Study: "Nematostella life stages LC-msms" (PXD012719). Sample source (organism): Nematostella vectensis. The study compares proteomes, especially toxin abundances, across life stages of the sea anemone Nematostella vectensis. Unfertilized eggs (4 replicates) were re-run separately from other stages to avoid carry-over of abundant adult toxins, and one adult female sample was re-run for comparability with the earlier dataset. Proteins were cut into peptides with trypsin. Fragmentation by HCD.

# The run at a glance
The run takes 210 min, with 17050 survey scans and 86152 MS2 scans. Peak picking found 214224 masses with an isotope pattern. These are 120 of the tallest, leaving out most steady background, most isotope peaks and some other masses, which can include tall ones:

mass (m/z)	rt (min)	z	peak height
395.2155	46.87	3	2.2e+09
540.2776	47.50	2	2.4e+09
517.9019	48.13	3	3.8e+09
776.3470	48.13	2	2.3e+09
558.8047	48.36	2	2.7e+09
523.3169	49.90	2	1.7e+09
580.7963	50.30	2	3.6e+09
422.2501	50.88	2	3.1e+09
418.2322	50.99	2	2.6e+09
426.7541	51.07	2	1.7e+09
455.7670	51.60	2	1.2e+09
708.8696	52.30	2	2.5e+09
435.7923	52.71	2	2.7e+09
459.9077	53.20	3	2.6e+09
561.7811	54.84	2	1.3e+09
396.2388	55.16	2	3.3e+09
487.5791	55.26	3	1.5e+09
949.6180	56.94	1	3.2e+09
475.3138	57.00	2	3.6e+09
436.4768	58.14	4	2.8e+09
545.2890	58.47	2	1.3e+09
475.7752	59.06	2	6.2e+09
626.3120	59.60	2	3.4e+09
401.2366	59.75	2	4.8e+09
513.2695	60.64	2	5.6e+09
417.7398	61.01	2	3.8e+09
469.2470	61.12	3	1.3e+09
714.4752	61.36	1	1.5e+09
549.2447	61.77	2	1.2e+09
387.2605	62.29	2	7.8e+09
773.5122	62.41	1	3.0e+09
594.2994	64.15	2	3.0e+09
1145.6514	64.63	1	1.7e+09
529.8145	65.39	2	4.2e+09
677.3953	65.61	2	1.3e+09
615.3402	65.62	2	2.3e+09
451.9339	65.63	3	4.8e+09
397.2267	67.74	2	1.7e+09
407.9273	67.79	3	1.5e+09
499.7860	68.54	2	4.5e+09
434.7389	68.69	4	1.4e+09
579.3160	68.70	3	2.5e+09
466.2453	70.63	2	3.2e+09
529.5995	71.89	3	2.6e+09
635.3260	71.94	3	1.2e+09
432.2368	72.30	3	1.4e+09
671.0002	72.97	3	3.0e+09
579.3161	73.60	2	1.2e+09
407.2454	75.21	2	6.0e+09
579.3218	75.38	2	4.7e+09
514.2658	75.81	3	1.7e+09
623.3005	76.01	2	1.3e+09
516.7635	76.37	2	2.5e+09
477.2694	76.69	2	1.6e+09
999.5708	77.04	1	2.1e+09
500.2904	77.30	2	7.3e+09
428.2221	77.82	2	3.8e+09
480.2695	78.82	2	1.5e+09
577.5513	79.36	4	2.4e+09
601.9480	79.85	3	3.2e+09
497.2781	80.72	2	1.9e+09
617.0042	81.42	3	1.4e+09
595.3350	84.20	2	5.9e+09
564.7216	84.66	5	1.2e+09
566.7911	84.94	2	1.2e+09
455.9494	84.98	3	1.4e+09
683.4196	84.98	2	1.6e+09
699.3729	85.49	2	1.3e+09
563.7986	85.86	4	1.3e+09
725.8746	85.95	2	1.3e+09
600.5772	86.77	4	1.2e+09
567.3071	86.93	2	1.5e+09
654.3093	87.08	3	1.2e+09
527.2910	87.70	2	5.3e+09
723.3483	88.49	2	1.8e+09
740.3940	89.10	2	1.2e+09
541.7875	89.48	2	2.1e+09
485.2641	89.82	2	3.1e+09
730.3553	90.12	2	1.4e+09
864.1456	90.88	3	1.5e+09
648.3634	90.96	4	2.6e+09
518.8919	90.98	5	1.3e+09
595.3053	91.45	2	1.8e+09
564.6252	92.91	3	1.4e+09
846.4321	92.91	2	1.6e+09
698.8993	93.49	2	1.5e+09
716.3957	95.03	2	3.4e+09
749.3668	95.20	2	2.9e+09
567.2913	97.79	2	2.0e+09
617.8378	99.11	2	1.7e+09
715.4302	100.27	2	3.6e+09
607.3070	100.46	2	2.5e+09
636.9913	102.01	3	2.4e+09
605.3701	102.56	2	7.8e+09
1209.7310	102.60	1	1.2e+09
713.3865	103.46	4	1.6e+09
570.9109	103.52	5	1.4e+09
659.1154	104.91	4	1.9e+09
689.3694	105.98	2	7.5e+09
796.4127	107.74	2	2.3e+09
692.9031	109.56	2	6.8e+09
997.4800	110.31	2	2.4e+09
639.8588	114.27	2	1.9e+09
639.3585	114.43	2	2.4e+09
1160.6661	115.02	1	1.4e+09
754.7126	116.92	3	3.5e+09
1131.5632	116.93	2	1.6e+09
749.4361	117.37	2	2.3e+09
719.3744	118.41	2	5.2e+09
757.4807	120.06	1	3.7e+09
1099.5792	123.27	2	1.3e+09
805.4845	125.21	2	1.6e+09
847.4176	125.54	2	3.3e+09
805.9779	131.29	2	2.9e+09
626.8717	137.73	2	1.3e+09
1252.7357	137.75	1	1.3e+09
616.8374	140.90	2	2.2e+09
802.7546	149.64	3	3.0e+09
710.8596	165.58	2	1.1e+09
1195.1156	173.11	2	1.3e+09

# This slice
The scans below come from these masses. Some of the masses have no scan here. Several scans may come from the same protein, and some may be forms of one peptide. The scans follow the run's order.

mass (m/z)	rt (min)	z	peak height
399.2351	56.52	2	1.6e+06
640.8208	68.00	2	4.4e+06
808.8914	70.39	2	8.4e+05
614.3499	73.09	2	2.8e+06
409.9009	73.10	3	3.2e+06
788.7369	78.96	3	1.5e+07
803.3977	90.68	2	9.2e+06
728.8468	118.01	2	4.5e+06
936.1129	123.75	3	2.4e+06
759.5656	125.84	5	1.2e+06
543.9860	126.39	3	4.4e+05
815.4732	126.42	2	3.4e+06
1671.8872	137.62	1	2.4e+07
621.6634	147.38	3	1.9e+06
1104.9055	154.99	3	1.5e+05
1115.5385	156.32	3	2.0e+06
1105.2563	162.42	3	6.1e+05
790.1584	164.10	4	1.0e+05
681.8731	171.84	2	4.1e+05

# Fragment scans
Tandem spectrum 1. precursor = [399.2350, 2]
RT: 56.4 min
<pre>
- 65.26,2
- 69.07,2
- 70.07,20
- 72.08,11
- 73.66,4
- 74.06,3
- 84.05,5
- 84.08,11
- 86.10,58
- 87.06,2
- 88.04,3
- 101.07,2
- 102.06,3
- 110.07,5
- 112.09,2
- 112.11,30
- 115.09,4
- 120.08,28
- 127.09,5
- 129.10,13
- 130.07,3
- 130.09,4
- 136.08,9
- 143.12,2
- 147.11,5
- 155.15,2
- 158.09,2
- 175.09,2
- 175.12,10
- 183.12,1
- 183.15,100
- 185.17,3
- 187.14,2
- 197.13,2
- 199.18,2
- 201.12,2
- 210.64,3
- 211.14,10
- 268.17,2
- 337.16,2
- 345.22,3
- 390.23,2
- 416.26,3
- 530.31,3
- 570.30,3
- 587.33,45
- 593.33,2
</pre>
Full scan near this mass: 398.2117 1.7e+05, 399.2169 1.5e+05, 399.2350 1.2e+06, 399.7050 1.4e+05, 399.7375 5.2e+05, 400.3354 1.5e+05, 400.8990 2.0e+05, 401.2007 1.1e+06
Suggested sequence: PLGIQNR [50%]; LPGANAVR [10%]
More than one sequence is compatible with the scan.
Ions assigned (top candidate): 70.07: immonium P, 84.05: immonium Q-NH3, 86.10: immonium L/I, 87.06: immonium N, 101.07: immonium Q, 112.09: immonium R-NH3, 158.09: y1-NH3, 175.12: y1, 183.15: a2, 211.14: b2, 268.17: b3, 390.23: p-H2O^2, 530.31: y4, 570.30: y5-NH3, 587.33: y5

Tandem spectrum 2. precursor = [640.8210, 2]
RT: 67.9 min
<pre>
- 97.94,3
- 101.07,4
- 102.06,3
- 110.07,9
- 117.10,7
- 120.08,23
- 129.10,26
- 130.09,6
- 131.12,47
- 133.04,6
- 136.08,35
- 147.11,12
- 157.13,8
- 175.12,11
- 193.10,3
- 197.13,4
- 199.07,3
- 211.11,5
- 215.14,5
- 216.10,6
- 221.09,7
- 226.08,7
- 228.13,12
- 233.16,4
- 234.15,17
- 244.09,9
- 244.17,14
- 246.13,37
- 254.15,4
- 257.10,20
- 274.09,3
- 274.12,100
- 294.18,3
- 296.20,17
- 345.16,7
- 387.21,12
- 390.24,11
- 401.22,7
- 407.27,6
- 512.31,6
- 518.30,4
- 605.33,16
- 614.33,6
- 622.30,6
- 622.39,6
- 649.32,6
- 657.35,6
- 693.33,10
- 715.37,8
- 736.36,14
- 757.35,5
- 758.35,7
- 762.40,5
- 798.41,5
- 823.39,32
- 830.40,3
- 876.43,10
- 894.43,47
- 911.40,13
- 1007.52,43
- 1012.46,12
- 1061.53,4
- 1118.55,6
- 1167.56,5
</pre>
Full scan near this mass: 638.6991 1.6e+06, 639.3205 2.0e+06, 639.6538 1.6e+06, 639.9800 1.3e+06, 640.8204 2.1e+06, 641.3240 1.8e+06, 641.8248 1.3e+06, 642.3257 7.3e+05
Suggested sequence: LC[Carbamidomethyl]IASMSQGVSK [99%]
From: Acyl-coenzyme A oxidase (NEMVEDRAFT_v1g86003, A7RLE0)
Ions assigned: 101.07: immonium Q, 129.10: y1-H2O, 130.09: y1-NH3, 133.04: immonium C(cam), 147.11: y1, 216.10: internal SQ, 234.15: y2, 246.13: a2, 274.12: b2, 345.16: internal C[Carbamidomethyl]IA, 387.21: b3, 390.24: y4, 518.30: y5, 605.33: y6, 736.36: y7, 823.39: y8, 876.43: y9-H2O, 894.43: y9, 1007.52: y10, 1167.56: y11
Probably co-isolated: YGGQNLEEFPK (2+), giving 221.09: b2, 244.17: y2, 649.32: y5, 762.40: y6, 1061.53: y9, 1118.55: y10

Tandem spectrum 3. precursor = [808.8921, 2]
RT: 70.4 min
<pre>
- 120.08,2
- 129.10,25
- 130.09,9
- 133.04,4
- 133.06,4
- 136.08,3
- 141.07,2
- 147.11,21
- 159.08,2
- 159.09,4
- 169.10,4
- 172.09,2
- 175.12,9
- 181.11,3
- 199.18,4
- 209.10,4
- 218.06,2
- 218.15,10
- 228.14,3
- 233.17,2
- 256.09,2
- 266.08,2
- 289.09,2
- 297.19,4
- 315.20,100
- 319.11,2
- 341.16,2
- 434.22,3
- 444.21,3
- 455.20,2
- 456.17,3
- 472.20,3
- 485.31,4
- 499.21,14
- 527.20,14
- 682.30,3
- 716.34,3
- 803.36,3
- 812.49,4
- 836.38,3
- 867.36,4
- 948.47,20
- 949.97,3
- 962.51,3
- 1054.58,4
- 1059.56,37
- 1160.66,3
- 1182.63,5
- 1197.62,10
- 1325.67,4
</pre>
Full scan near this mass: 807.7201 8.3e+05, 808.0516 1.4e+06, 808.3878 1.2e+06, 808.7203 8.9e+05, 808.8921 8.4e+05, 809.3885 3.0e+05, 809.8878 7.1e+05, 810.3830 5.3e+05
Suggested sequence: ASDC[Carbamidomethyl]GANQDVLGIPAK as its M+1 isotope [99%]
From: Transmembrane 9 superfamily member (NEMVEDRAFT_v1g235286, A7SD51)
Ions assigned: 129.10: y1-H2O, 130.09: y1-NH3, 133.04: immonium C(cam), 141.07: b2-H2O, 147.11: y1, 159.08: b2, 169.10: internal PA, 218.06: internal C[Carbamidomethyl]G, 218.15: y2, 256.09: b3-H2O, 289.09: internal C[Carbamidomethyl]GA, 297.19: y3-H2O, 315.20: y3, 485.31: y5, 812.49: y8, 1054.58: y10, 1182.63: y12, 1325.67: y13-NH3

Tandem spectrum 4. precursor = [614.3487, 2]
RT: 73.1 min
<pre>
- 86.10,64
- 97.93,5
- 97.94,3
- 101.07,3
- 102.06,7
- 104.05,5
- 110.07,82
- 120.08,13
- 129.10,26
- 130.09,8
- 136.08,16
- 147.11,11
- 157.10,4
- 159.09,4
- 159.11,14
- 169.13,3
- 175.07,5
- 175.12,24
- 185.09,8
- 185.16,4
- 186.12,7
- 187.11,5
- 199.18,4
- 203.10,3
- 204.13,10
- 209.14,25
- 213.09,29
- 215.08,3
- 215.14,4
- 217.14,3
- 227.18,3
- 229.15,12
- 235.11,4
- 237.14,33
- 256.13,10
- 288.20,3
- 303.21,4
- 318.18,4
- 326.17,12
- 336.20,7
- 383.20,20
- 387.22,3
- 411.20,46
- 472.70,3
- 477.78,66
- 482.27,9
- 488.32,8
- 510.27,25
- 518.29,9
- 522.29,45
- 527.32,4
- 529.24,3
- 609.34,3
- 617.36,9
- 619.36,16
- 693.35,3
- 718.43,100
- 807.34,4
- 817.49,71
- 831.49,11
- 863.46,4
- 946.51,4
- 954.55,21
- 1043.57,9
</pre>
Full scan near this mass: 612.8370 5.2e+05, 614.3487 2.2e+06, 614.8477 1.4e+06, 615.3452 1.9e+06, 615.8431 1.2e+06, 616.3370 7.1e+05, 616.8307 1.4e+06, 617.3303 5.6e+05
Suggested sequence: SSVHVVMSILR [99%]
From: Mitochondrial 2-oxoglutarate/malate carrier protein (NEMVEDRAFT_v1g239058, A7RL59)
Ions assigned: 86.10: immonium L/I, 104.05: immonium M, 110.07: immonium H, 175.07: b2, 175.12: y1, 199.18: internal IL-CO, 209.14: internal VH-CO, 227.18: internal IL, 237.14: internal VH, 256.13: b3-H2O, 288.20: y2, 336.20: internal VHV, 383.20: a4, 411.20: b4, 477.78: y8^2, 482.27: a5, 488.32: y4, 510.27: b5, 518.29: b10-H2O^2, 527.32: y9^2, 609.34: b6, 619.36: y5, 718.43: y6, 817.49: y7, 954.55: y8
Probably co-isolated: VSPDLTVTVNGK (2+), giving 147.11: y1, 187.11: b2, 204.13: y2, 318.18: y3, 617.36: y6, 831.49: y8, 1043.57: y10

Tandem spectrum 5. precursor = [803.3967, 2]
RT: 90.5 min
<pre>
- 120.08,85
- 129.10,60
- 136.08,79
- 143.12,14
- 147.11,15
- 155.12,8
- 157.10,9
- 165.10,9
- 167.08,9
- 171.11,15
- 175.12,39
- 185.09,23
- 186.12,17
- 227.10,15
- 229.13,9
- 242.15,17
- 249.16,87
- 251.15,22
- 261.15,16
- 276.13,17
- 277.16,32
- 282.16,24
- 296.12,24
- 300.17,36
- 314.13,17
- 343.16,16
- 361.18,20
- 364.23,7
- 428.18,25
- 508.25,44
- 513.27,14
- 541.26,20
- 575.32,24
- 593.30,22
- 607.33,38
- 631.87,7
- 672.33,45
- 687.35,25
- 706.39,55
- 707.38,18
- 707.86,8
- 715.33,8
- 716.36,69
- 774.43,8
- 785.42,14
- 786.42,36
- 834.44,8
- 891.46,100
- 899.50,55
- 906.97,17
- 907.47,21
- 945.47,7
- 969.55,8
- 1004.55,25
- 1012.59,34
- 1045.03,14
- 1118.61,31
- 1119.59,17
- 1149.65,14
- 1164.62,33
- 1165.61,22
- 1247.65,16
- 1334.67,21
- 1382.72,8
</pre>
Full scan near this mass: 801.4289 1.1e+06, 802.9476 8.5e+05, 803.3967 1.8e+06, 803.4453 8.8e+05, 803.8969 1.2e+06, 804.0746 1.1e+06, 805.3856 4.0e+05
Suggested sequence: SSPSENLGQVVFGER [99%]
From: Transmembrane 9 superfamily member (NEMVEDRAFT_v1g235286, A7SD51)
Ions assigned: 120.08: immonium F, 175.12: y1, 296.12: internal PSE-H2O, 314.13: internal PSE, 361.18: y3, 428.18: internal PSEN, 508.25: y4, 541.26: internal PSENL, 607.33: y5, 706.39: y6, 707.86: y13-NH3^2, 715.33: b7, 716.36: y13^2, 834.44: y7, 891.46: y8, 1004.55: y9, 1118.61: y10, 1247.65: y11, 1334.67: y12

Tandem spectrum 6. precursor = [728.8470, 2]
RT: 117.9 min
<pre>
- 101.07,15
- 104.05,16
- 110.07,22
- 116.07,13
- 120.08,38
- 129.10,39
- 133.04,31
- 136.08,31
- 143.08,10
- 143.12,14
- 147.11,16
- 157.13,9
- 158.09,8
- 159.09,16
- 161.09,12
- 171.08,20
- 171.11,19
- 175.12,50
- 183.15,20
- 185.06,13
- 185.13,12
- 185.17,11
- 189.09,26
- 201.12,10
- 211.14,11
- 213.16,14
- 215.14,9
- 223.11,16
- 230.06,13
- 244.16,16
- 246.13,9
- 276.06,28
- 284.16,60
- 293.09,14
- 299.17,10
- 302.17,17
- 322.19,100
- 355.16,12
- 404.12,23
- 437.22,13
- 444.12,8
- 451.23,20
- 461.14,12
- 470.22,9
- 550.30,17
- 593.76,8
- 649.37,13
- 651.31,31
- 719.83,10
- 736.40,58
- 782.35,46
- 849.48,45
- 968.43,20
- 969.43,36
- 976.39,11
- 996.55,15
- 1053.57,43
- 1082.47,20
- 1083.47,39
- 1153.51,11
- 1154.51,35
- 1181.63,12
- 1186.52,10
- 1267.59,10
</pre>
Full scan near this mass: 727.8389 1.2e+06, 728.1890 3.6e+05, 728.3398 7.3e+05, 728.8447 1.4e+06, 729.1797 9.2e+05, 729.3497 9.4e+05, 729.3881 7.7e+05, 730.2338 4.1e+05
Suggested sequence: C[Carbamidomethyl]DQGFISVLDFR [99%]
From: Acyl-coenzyme A oxidase (NEMVEDRAFT_v1g86003, A7RLE0)
Ions assigned: 101.07: immonium Q, 120.08: immonium F, 133.04: a1, 158.09: y1-NH3, 175.12: y1, 276.06: b2, 322.19: y2, 404.12: b3, 437.22: y3, 444.12: b4-NH3, 461.14: b4, 550.30: y4, 649.37: y5, 736.40: y6, 849.48: y7, 996.55: y8, 1053.57: y9, 1181.63: y10

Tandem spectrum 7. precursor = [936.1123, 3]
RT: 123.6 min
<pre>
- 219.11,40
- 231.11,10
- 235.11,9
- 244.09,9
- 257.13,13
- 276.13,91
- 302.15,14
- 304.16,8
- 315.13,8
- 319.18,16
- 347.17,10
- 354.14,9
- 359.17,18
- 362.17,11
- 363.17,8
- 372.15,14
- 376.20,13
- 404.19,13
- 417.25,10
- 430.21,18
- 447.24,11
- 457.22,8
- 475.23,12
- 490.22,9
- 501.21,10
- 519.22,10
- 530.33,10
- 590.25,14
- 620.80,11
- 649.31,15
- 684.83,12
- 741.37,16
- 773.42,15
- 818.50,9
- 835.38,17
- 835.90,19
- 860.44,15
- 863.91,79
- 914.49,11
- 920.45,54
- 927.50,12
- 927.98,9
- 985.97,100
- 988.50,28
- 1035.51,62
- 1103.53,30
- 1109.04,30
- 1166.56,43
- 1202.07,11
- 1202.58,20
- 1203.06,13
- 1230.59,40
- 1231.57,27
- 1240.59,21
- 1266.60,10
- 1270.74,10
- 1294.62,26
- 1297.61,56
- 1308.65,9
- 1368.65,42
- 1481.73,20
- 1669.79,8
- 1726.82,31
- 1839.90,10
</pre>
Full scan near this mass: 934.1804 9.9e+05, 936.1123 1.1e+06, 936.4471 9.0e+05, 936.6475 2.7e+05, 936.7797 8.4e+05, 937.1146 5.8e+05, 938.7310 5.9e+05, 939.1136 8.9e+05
Suggested sequence: AFGAGADFVMLGGMLAGHDQSGGEIIER [99%]
From: GMP reductase (NEMVEDRAFT_v1g227565, A7SWU4)
Ions assigned: 219.11: b2, 231.11: internal VM, 244.09: internal DQ, 257.13: internal GAGA, 276.13: b3, 302.15: internal MLG, 304.16: y2, 315.13: internal AGAD, 319.18: a4, 347.17: b4, 359.17: internal MLGG, 362.17: internal DFV, 376.20: a5, 404.19: b5, 417.25: y3, 447.24: a6, 457.22: b6-H2O, 475.23: b6, 530.33: y4, 590.25: b7, 620.80: y11^2, 649.31: y12^2, 684.83: y13^2, 741.37: y14^2, 773.42: y7, 860.44: y8, 863.91: y17^2, 920.45: y18^2, 985.97: y19^2, 988.50: y9, 1035.51: y20^2, 1103.53: y10, 1109.04: y21^2, 1166.56: y22^2, 1202.07: y23^2, 1202.58: y23^2 M+1, 1230.59: y24^2, 1240.59: y11, 1294.62: y26^2, 1297.61: y12, 1368.65: y13, 1481.73: y14, 1669.79: y16, 1726.82: y17, 1839.90: y18

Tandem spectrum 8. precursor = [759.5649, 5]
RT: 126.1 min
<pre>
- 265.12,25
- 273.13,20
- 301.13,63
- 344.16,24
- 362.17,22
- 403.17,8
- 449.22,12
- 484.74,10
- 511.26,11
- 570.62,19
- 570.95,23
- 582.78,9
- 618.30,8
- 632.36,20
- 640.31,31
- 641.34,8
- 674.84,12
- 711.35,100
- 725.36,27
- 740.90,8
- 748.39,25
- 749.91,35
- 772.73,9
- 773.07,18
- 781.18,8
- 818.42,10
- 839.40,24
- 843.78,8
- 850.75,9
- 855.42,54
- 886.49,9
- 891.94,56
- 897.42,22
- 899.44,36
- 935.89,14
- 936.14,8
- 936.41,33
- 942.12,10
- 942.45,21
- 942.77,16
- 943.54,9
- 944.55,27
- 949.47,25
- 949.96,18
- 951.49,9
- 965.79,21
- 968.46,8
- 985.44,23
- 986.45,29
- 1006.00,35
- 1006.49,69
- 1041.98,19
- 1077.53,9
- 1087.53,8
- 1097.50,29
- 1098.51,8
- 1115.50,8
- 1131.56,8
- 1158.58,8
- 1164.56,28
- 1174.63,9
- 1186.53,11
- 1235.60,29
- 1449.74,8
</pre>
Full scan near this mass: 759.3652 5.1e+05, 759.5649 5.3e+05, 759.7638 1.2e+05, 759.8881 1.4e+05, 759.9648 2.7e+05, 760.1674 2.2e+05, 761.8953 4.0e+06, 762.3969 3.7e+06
Suggested sequence: HYPIEAWAEFASEHSDVLPYTIASAGMADKDLEK as its M+2 isotope [99%]
From: GMP reductase (NEMVEDRAFT_v1g227565, A7SWU4)
Ions assigned: 265.12: internal YT, 273.13: a2, 301.13: b2, 344.16: internal PYT-H2O, 362.17: internal PYT, 449.22: b7^2, 484.74: b8^2, 511.26: b4, 570.62: y16^3, 570.95: y16^3 M+1, 582.78: y11^2, 618.30: y12^2, 632.36: y5, 640.31: b5, 641.34: y18^3, 674.84: y13^2, 711.35: b6, 725.36: y14^2, 818.42: y7, 855.42: y16^2, 897.42: b7, 935.89: b16^2, 942.12: y26^3, 942.45: y26^3 M+1, 949.47: y8, 965.79: y27^3, 968.46: b8, 985.44: b17^2, 1006.49: y9, 1041.98: b18^2, 1077.53: y10, 1097.50: b9, 1164.56: y11, 1235.60: y12, 1449.74: y14

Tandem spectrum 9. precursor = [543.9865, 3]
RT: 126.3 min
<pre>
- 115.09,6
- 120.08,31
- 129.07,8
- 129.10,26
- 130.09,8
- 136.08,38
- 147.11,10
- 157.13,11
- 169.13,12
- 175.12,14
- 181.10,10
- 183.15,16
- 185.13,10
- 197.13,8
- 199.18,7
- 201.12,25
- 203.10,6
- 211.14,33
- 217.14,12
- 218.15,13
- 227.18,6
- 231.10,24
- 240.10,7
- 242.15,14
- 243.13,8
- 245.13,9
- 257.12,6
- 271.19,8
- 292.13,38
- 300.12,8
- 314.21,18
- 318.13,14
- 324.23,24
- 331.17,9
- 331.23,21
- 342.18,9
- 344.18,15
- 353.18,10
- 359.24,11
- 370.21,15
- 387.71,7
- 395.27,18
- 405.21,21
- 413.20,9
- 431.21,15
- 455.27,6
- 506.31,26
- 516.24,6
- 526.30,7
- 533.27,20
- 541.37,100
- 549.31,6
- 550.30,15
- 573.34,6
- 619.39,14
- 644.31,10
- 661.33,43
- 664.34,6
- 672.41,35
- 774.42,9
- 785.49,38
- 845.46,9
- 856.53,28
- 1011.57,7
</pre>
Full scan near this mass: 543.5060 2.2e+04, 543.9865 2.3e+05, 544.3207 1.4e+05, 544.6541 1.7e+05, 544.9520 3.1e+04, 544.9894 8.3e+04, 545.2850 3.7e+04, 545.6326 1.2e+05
Suggested sequence: YQLQQLALMPLLAK [99%]
From: Acyl-coenzyme A oxidase (NEMVEDRAFT_v1g86003, A7RLE0)
Ions assigned: 129.10: y1-H2O, 130.09: y1-NH3, 136.08: immonium Y, 147.11: y1, 157.13: internal LA-CO, 183.15: internal PL-CO, 185.13: internal LA, 199.18: internal LL-CO, 201.12: y2-NH3, 211.14: internal PL, 217.14: internal LM-CO, 218.15: y2, 227.18: internal LL, 242.15: internal QL, 245.13: internal LM, 257.12: internal QQ, 271.19: y5^2, 292.13: b2, 314.21: y3-NH3, 324.23: internal PLL, 331.23: y3, 342.18: internal LMP, 370.21: internal QLQ, 395.27: internal PLLA, 405.21: b3, 455.27: internal LMPL, 516.24: b4-NH3, 533.27: b4, 541.37: y5, 644.31: b5-NH3, 661.33: b5, 672.41: y6, 774.42: b6, 785.49: y7, 845.46: b7, 856.53: y8

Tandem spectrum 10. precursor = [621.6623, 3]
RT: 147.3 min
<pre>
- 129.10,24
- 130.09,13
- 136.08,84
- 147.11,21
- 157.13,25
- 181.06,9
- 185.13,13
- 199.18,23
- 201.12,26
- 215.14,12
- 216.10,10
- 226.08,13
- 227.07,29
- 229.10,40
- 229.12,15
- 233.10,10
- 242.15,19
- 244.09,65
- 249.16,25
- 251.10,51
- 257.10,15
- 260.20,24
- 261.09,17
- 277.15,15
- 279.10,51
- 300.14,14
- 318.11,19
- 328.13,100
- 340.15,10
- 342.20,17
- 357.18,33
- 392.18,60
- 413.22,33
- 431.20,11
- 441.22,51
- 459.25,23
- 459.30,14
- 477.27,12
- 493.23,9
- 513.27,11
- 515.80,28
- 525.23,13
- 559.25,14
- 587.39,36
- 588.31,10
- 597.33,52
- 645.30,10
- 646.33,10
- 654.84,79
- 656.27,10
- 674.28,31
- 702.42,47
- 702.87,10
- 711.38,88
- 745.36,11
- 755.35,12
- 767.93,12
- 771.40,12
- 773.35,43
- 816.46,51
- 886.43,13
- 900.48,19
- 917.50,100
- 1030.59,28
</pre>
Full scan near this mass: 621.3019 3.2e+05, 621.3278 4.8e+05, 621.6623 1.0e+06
Suggested sequence: unassigned

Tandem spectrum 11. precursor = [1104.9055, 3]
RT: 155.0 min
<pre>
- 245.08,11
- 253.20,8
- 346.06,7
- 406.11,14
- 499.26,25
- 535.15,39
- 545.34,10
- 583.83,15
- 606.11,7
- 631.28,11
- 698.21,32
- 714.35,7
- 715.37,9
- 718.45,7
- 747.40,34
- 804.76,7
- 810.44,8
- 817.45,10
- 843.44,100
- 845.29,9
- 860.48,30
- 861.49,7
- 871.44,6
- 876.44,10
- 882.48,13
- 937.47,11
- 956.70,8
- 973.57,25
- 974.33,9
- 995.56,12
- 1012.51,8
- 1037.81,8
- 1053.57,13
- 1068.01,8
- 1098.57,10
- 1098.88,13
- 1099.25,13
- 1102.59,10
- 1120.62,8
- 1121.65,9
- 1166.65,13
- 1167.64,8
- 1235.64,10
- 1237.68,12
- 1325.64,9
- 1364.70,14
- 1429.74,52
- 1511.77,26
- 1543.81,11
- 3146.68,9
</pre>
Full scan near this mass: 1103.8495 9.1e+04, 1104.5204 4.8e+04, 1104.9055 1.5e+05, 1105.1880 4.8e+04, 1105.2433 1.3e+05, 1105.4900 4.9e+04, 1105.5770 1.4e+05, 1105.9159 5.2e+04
Suggested sequence: RFPDDVIPIIAANMDTIGTFELAQALSQHK as its M+1 isotope [55%]; RFPDDVIPIIAAN[Deamidated]MDTIGTFELAQALSQHK [35%]
The extra dalton could be deamidation or an isotope peak.
From: GMP reductase (NEMVEDRAFT_v1g227565, A7SWU4)
Ions assigned (top candidate): 499.26: y4, 583.83: b10^2, 631.28: b5, 715.37: y13^2, 843.44: b7, 871.44: y16-NH3^2, 876.44: b16-H2O^2, 882.48: y8, 995.56: y9, 1012.51: b19-NH3^2, 1053.57: b9, 1098.57: p-H2O^3, 1098.88: p-NH3^3, 1166.65: b10, 1237.68: b11, 1429.74: y13

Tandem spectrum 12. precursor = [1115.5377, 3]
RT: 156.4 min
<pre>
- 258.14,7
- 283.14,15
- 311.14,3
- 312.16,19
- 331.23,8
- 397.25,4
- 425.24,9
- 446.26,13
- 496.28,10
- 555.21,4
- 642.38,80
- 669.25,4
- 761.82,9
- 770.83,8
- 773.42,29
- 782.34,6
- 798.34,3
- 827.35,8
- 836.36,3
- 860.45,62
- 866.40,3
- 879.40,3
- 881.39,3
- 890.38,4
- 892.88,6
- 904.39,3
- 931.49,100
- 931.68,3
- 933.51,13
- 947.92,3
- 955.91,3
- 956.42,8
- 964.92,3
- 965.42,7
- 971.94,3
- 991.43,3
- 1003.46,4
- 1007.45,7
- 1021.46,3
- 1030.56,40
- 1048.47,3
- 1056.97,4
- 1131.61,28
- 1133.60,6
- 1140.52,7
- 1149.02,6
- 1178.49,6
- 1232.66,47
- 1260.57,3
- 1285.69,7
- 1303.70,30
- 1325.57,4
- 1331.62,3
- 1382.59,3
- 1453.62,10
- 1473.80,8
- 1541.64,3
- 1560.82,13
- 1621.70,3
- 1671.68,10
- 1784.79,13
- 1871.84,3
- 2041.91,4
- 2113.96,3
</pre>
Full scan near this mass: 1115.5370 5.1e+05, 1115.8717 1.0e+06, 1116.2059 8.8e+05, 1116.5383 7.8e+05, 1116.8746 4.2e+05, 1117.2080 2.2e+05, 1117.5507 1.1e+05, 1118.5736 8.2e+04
Suggested sequence: YFEDNIVC[Carbamidomethyl]HFGASMISGLATTVASMPVDIAK [99%]
From: Mitochondrial 2-oxoglutarate/malate carrier protein (NEMVEDRAFT_v1g239058, A7RL59)
Ions assigned: 258.14: internal ISG, 283.14: a2, 311.14: b2, 312.16: internal PVD, 331.23: y3, 425.24: internal PVDI, 446.26: y4, 496.28: internal PVDIA, 555.21: b4, 642.38: y6, 669.25: b5, 761.82: b13-H2O^2, 770.83: b13^2, 773.42: y7, 782.34: b6, 827.35: b14-H2O^2, 836.36: b14^2, 860.45: y8, 881.39: b7, 892.88: b15^2, 931.49: y9, 955.91: b17-H2O^2, 956.42: b17-NH3^2, 964.92: b17^2, 1021.46: b18^2, 1030.56: y10, 1048.47: b19-NH3^2, 1056.97: b19^2, 1131.61: y11, 1149.02: b21-H2O^2, 1178.49: b9, 1232.66: y12, 1285.69: y13-H2O, 1303.70: y13, 1325.57: b10, 1382.59: b11, 1453.62: b12, 1473.80: y15, 1560.82: y16, 1671.68: b14, 1784.79: b15, 1871.84: b16, 2041.91: b18

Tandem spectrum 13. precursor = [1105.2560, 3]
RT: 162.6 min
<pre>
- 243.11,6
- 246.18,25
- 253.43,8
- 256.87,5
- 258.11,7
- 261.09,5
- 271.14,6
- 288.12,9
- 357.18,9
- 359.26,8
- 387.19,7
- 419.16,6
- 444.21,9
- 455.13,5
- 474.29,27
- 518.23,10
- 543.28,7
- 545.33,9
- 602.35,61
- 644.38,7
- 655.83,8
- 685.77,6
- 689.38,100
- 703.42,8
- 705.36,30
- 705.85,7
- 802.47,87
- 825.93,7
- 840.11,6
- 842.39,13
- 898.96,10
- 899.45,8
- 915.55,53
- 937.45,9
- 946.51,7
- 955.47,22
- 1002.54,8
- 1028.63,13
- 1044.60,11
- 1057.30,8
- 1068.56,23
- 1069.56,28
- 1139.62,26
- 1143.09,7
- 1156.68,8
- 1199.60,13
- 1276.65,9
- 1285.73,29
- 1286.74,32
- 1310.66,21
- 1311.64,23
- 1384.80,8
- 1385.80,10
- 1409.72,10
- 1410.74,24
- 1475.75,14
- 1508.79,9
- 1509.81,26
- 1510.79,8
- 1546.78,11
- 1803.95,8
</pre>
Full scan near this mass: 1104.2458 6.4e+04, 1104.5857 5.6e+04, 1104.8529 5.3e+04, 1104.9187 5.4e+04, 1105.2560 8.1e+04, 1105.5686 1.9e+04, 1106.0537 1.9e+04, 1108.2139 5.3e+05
Suggested sequence: SMFPEHIIIAGNVVTGEMVEQLILSGADIVK as its M+3 isotope [99%]
From: GMP reductase (NEMVEDRAFT_v1g227565, A7SWU4)
Ions assigned: 243.11: internal AGN, 246.18: y2, 258.11: internal EQ, 261.09: internal EM, 271.14: internal GNV, 288.12: internal TGE, 357.18: internal VEQ, 359.26: y3, 387.19: internal VTGE, 419.16: internal TGEM, 474.29: y4, 545.33: y5, 602.35: y6, 655.83: b12^2, 689.38: y7, 703.42: internal PEHIII, 705.36: b13^2, 802.47: y8, 842.39: b7, 915.55: y9, 937.45: b8-H2O, 955.47: b8, 1028.63: y10, 1068.56: b9, 1069.56: b9 M+1, 1156.68: y11, 1285.73: y12, 1286.74: y12 M+1, 1310.66: b12, 1384.80: y13, 1385.80: y13 M+1, 1409.72: b13, 1410.74: b27-NH3^2, 1508.79: b14

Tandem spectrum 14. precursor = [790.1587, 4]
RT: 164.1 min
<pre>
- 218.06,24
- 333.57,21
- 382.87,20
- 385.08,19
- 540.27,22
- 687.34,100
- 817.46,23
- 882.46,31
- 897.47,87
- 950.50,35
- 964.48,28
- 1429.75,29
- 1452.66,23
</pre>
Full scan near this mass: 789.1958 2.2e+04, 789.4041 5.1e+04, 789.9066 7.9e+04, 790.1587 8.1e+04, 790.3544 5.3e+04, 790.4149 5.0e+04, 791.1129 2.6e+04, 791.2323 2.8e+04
Suggested sequence: FPDDVIPIIAANMDTIGTFELAQALSQHK as its M+2 isotope [60%]
From: GMP reductase (NEMVEDRAFT_v1g227565, A7SWU4), if the peptide is right
Ions assigned: 540.27: internal PDDVI, 687.34: b6, 882.46: y8, 897.47: b8, 1429.75: y13

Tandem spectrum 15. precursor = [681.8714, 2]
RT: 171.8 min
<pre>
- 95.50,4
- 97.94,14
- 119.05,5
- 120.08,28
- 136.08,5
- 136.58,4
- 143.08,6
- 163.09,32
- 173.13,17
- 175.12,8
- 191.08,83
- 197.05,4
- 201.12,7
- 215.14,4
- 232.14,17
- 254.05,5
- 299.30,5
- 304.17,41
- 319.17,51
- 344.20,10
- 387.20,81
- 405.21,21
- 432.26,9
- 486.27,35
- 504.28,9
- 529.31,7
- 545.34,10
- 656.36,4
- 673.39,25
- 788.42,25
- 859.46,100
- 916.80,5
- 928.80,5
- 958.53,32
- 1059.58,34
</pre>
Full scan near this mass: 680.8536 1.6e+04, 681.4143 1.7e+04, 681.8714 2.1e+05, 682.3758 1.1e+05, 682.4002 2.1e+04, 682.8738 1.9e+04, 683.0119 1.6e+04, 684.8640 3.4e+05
Suggested sequence: [Carbamyl]-FLTVADQLLSGR [90%]
From: Acyl-coenzyme A oxidase (NEMVEDRAFT_v1g86003, A7RLE0)
Ions assigned: 120.08: immonium F, 163.09: a1, 173.13: internal TV-CO, 175.12: y1, 191.08: b1, 201.12: internal TV, 215.14: internal LT, 232.14: y2, 304.17: b2, 319.17: y3, 387.20: b3-H2O, 405.21: b3, 432.26: y4, 486.27: b4-H2O, 504.28: b4, 545.34: y5, 673.39: y6, 788.42: y7, 859.46: y8, 958.53: y9, 1059.58: y10

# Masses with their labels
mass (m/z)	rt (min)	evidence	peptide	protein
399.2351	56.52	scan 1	PLGIQNR (only a guess)	-
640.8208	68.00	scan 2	LC[Carbamidomethyl]IASMSQGVSK	Acyl-coenzyme A oxidase (A7RLE0)
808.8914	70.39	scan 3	ASDC[Carbamidomethyl]GANQDVLGIPAK as its M+1 isotope	Transmembrane 9 superfamily member (A7SD51)
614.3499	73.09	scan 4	SSVHVVMSILR	Mitochondrial 2-oxoglutarate/malate carrier protein (A7RL59)
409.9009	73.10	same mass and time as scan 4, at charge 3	SSVHVVMSILR	Mitochondrial 2-oxoglutarate/malate carrier protein (A7RL59)
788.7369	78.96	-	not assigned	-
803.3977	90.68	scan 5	SSPSENLGQVVFGER	Transmembrane 9 superfamily member (A7SD51)
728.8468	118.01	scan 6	C[Carbamidomethyl]DQGFISVLDFR	Acyl-coenzyme A oxidase (A7RLE0)
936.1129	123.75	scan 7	AFGAGADFVMLGGMLAGHDQSGGEIIER	GMP reductase (A7SWU4)
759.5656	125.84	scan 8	HYPIEAWAEFASEHSDVLPYTIASAGMADKDLEK as its M+2 isotope	GMP reductase (A7SWU4)
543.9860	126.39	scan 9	YQLQQLALMPLLAK	Acyl-coenzyme A oxidase (A7RLE0)
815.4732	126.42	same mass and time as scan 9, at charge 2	YQLQQLALMPLLAK	Acyl-coenzyme A oxidase (A7RLE0)
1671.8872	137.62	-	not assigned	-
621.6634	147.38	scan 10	not assigned	-
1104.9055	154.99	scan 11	RFPDDVIPIIAANMDTIGTFELAQALSQHK as its M+1 isotope (uncertain)	GMP reductase (A7SWU4)
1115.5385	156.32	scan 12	YFEDNIVC[Carbamidomethyl]HFGASMISGLATTVASMPVDIAK	Mitochondrial 2-oxoglutarate/malate carrier protein (A7RL59)
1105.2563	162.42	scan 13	SMFPEHIIIAGNVVTGEMVEQLILSGADIVK as its M+3 isotope	GMP reductase (A7SWU4)
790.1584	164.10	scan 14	FPDDVIPIIAANMDTIGTFELAQALSQHK as its M+2 isotope (uncertain)	GMP reductase (A7SWU4), if the peptide is right
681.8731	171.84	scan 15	[Carbamyl]-FLTVADQLLSGR	Acyl-coenzyme A oxidase (A7RLE0)

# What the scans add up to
- Scans 2, 6, 9 and 15: 4 peptides of Acyl-coenzyme A oxidase (NEMVEDRAFT_v1g86003, A7RLE0). These scans cover residues 49-60, 260-283 and 312-325 of its 594 residues.
- Scans 3 and 5: 2 peptides of Transmembrane 9 superfamily member (NEMVEDRAFT_v1g235286, A7SD51). These scans cover residues 81-95 and 238-253 of its 656 residues.
- Scans 4 and 12: 2 peptides of Mitochondrial 2-oxoglutarate/malate carrier protein (NEMVEDRAFT_v1g239058, A7RL59). These scans cover residues 52-62 and 203-233 of its 307 residues.
- Scans 7, 8, 11 and 13: 4 peptides of GMP reductase (NEMVEDRAFT_v1g227565, A7SWU4). These scans cover residues 44-73, 81-114, 149-179 and 233-260 of its 287 residues. Scan 14 may belong here too.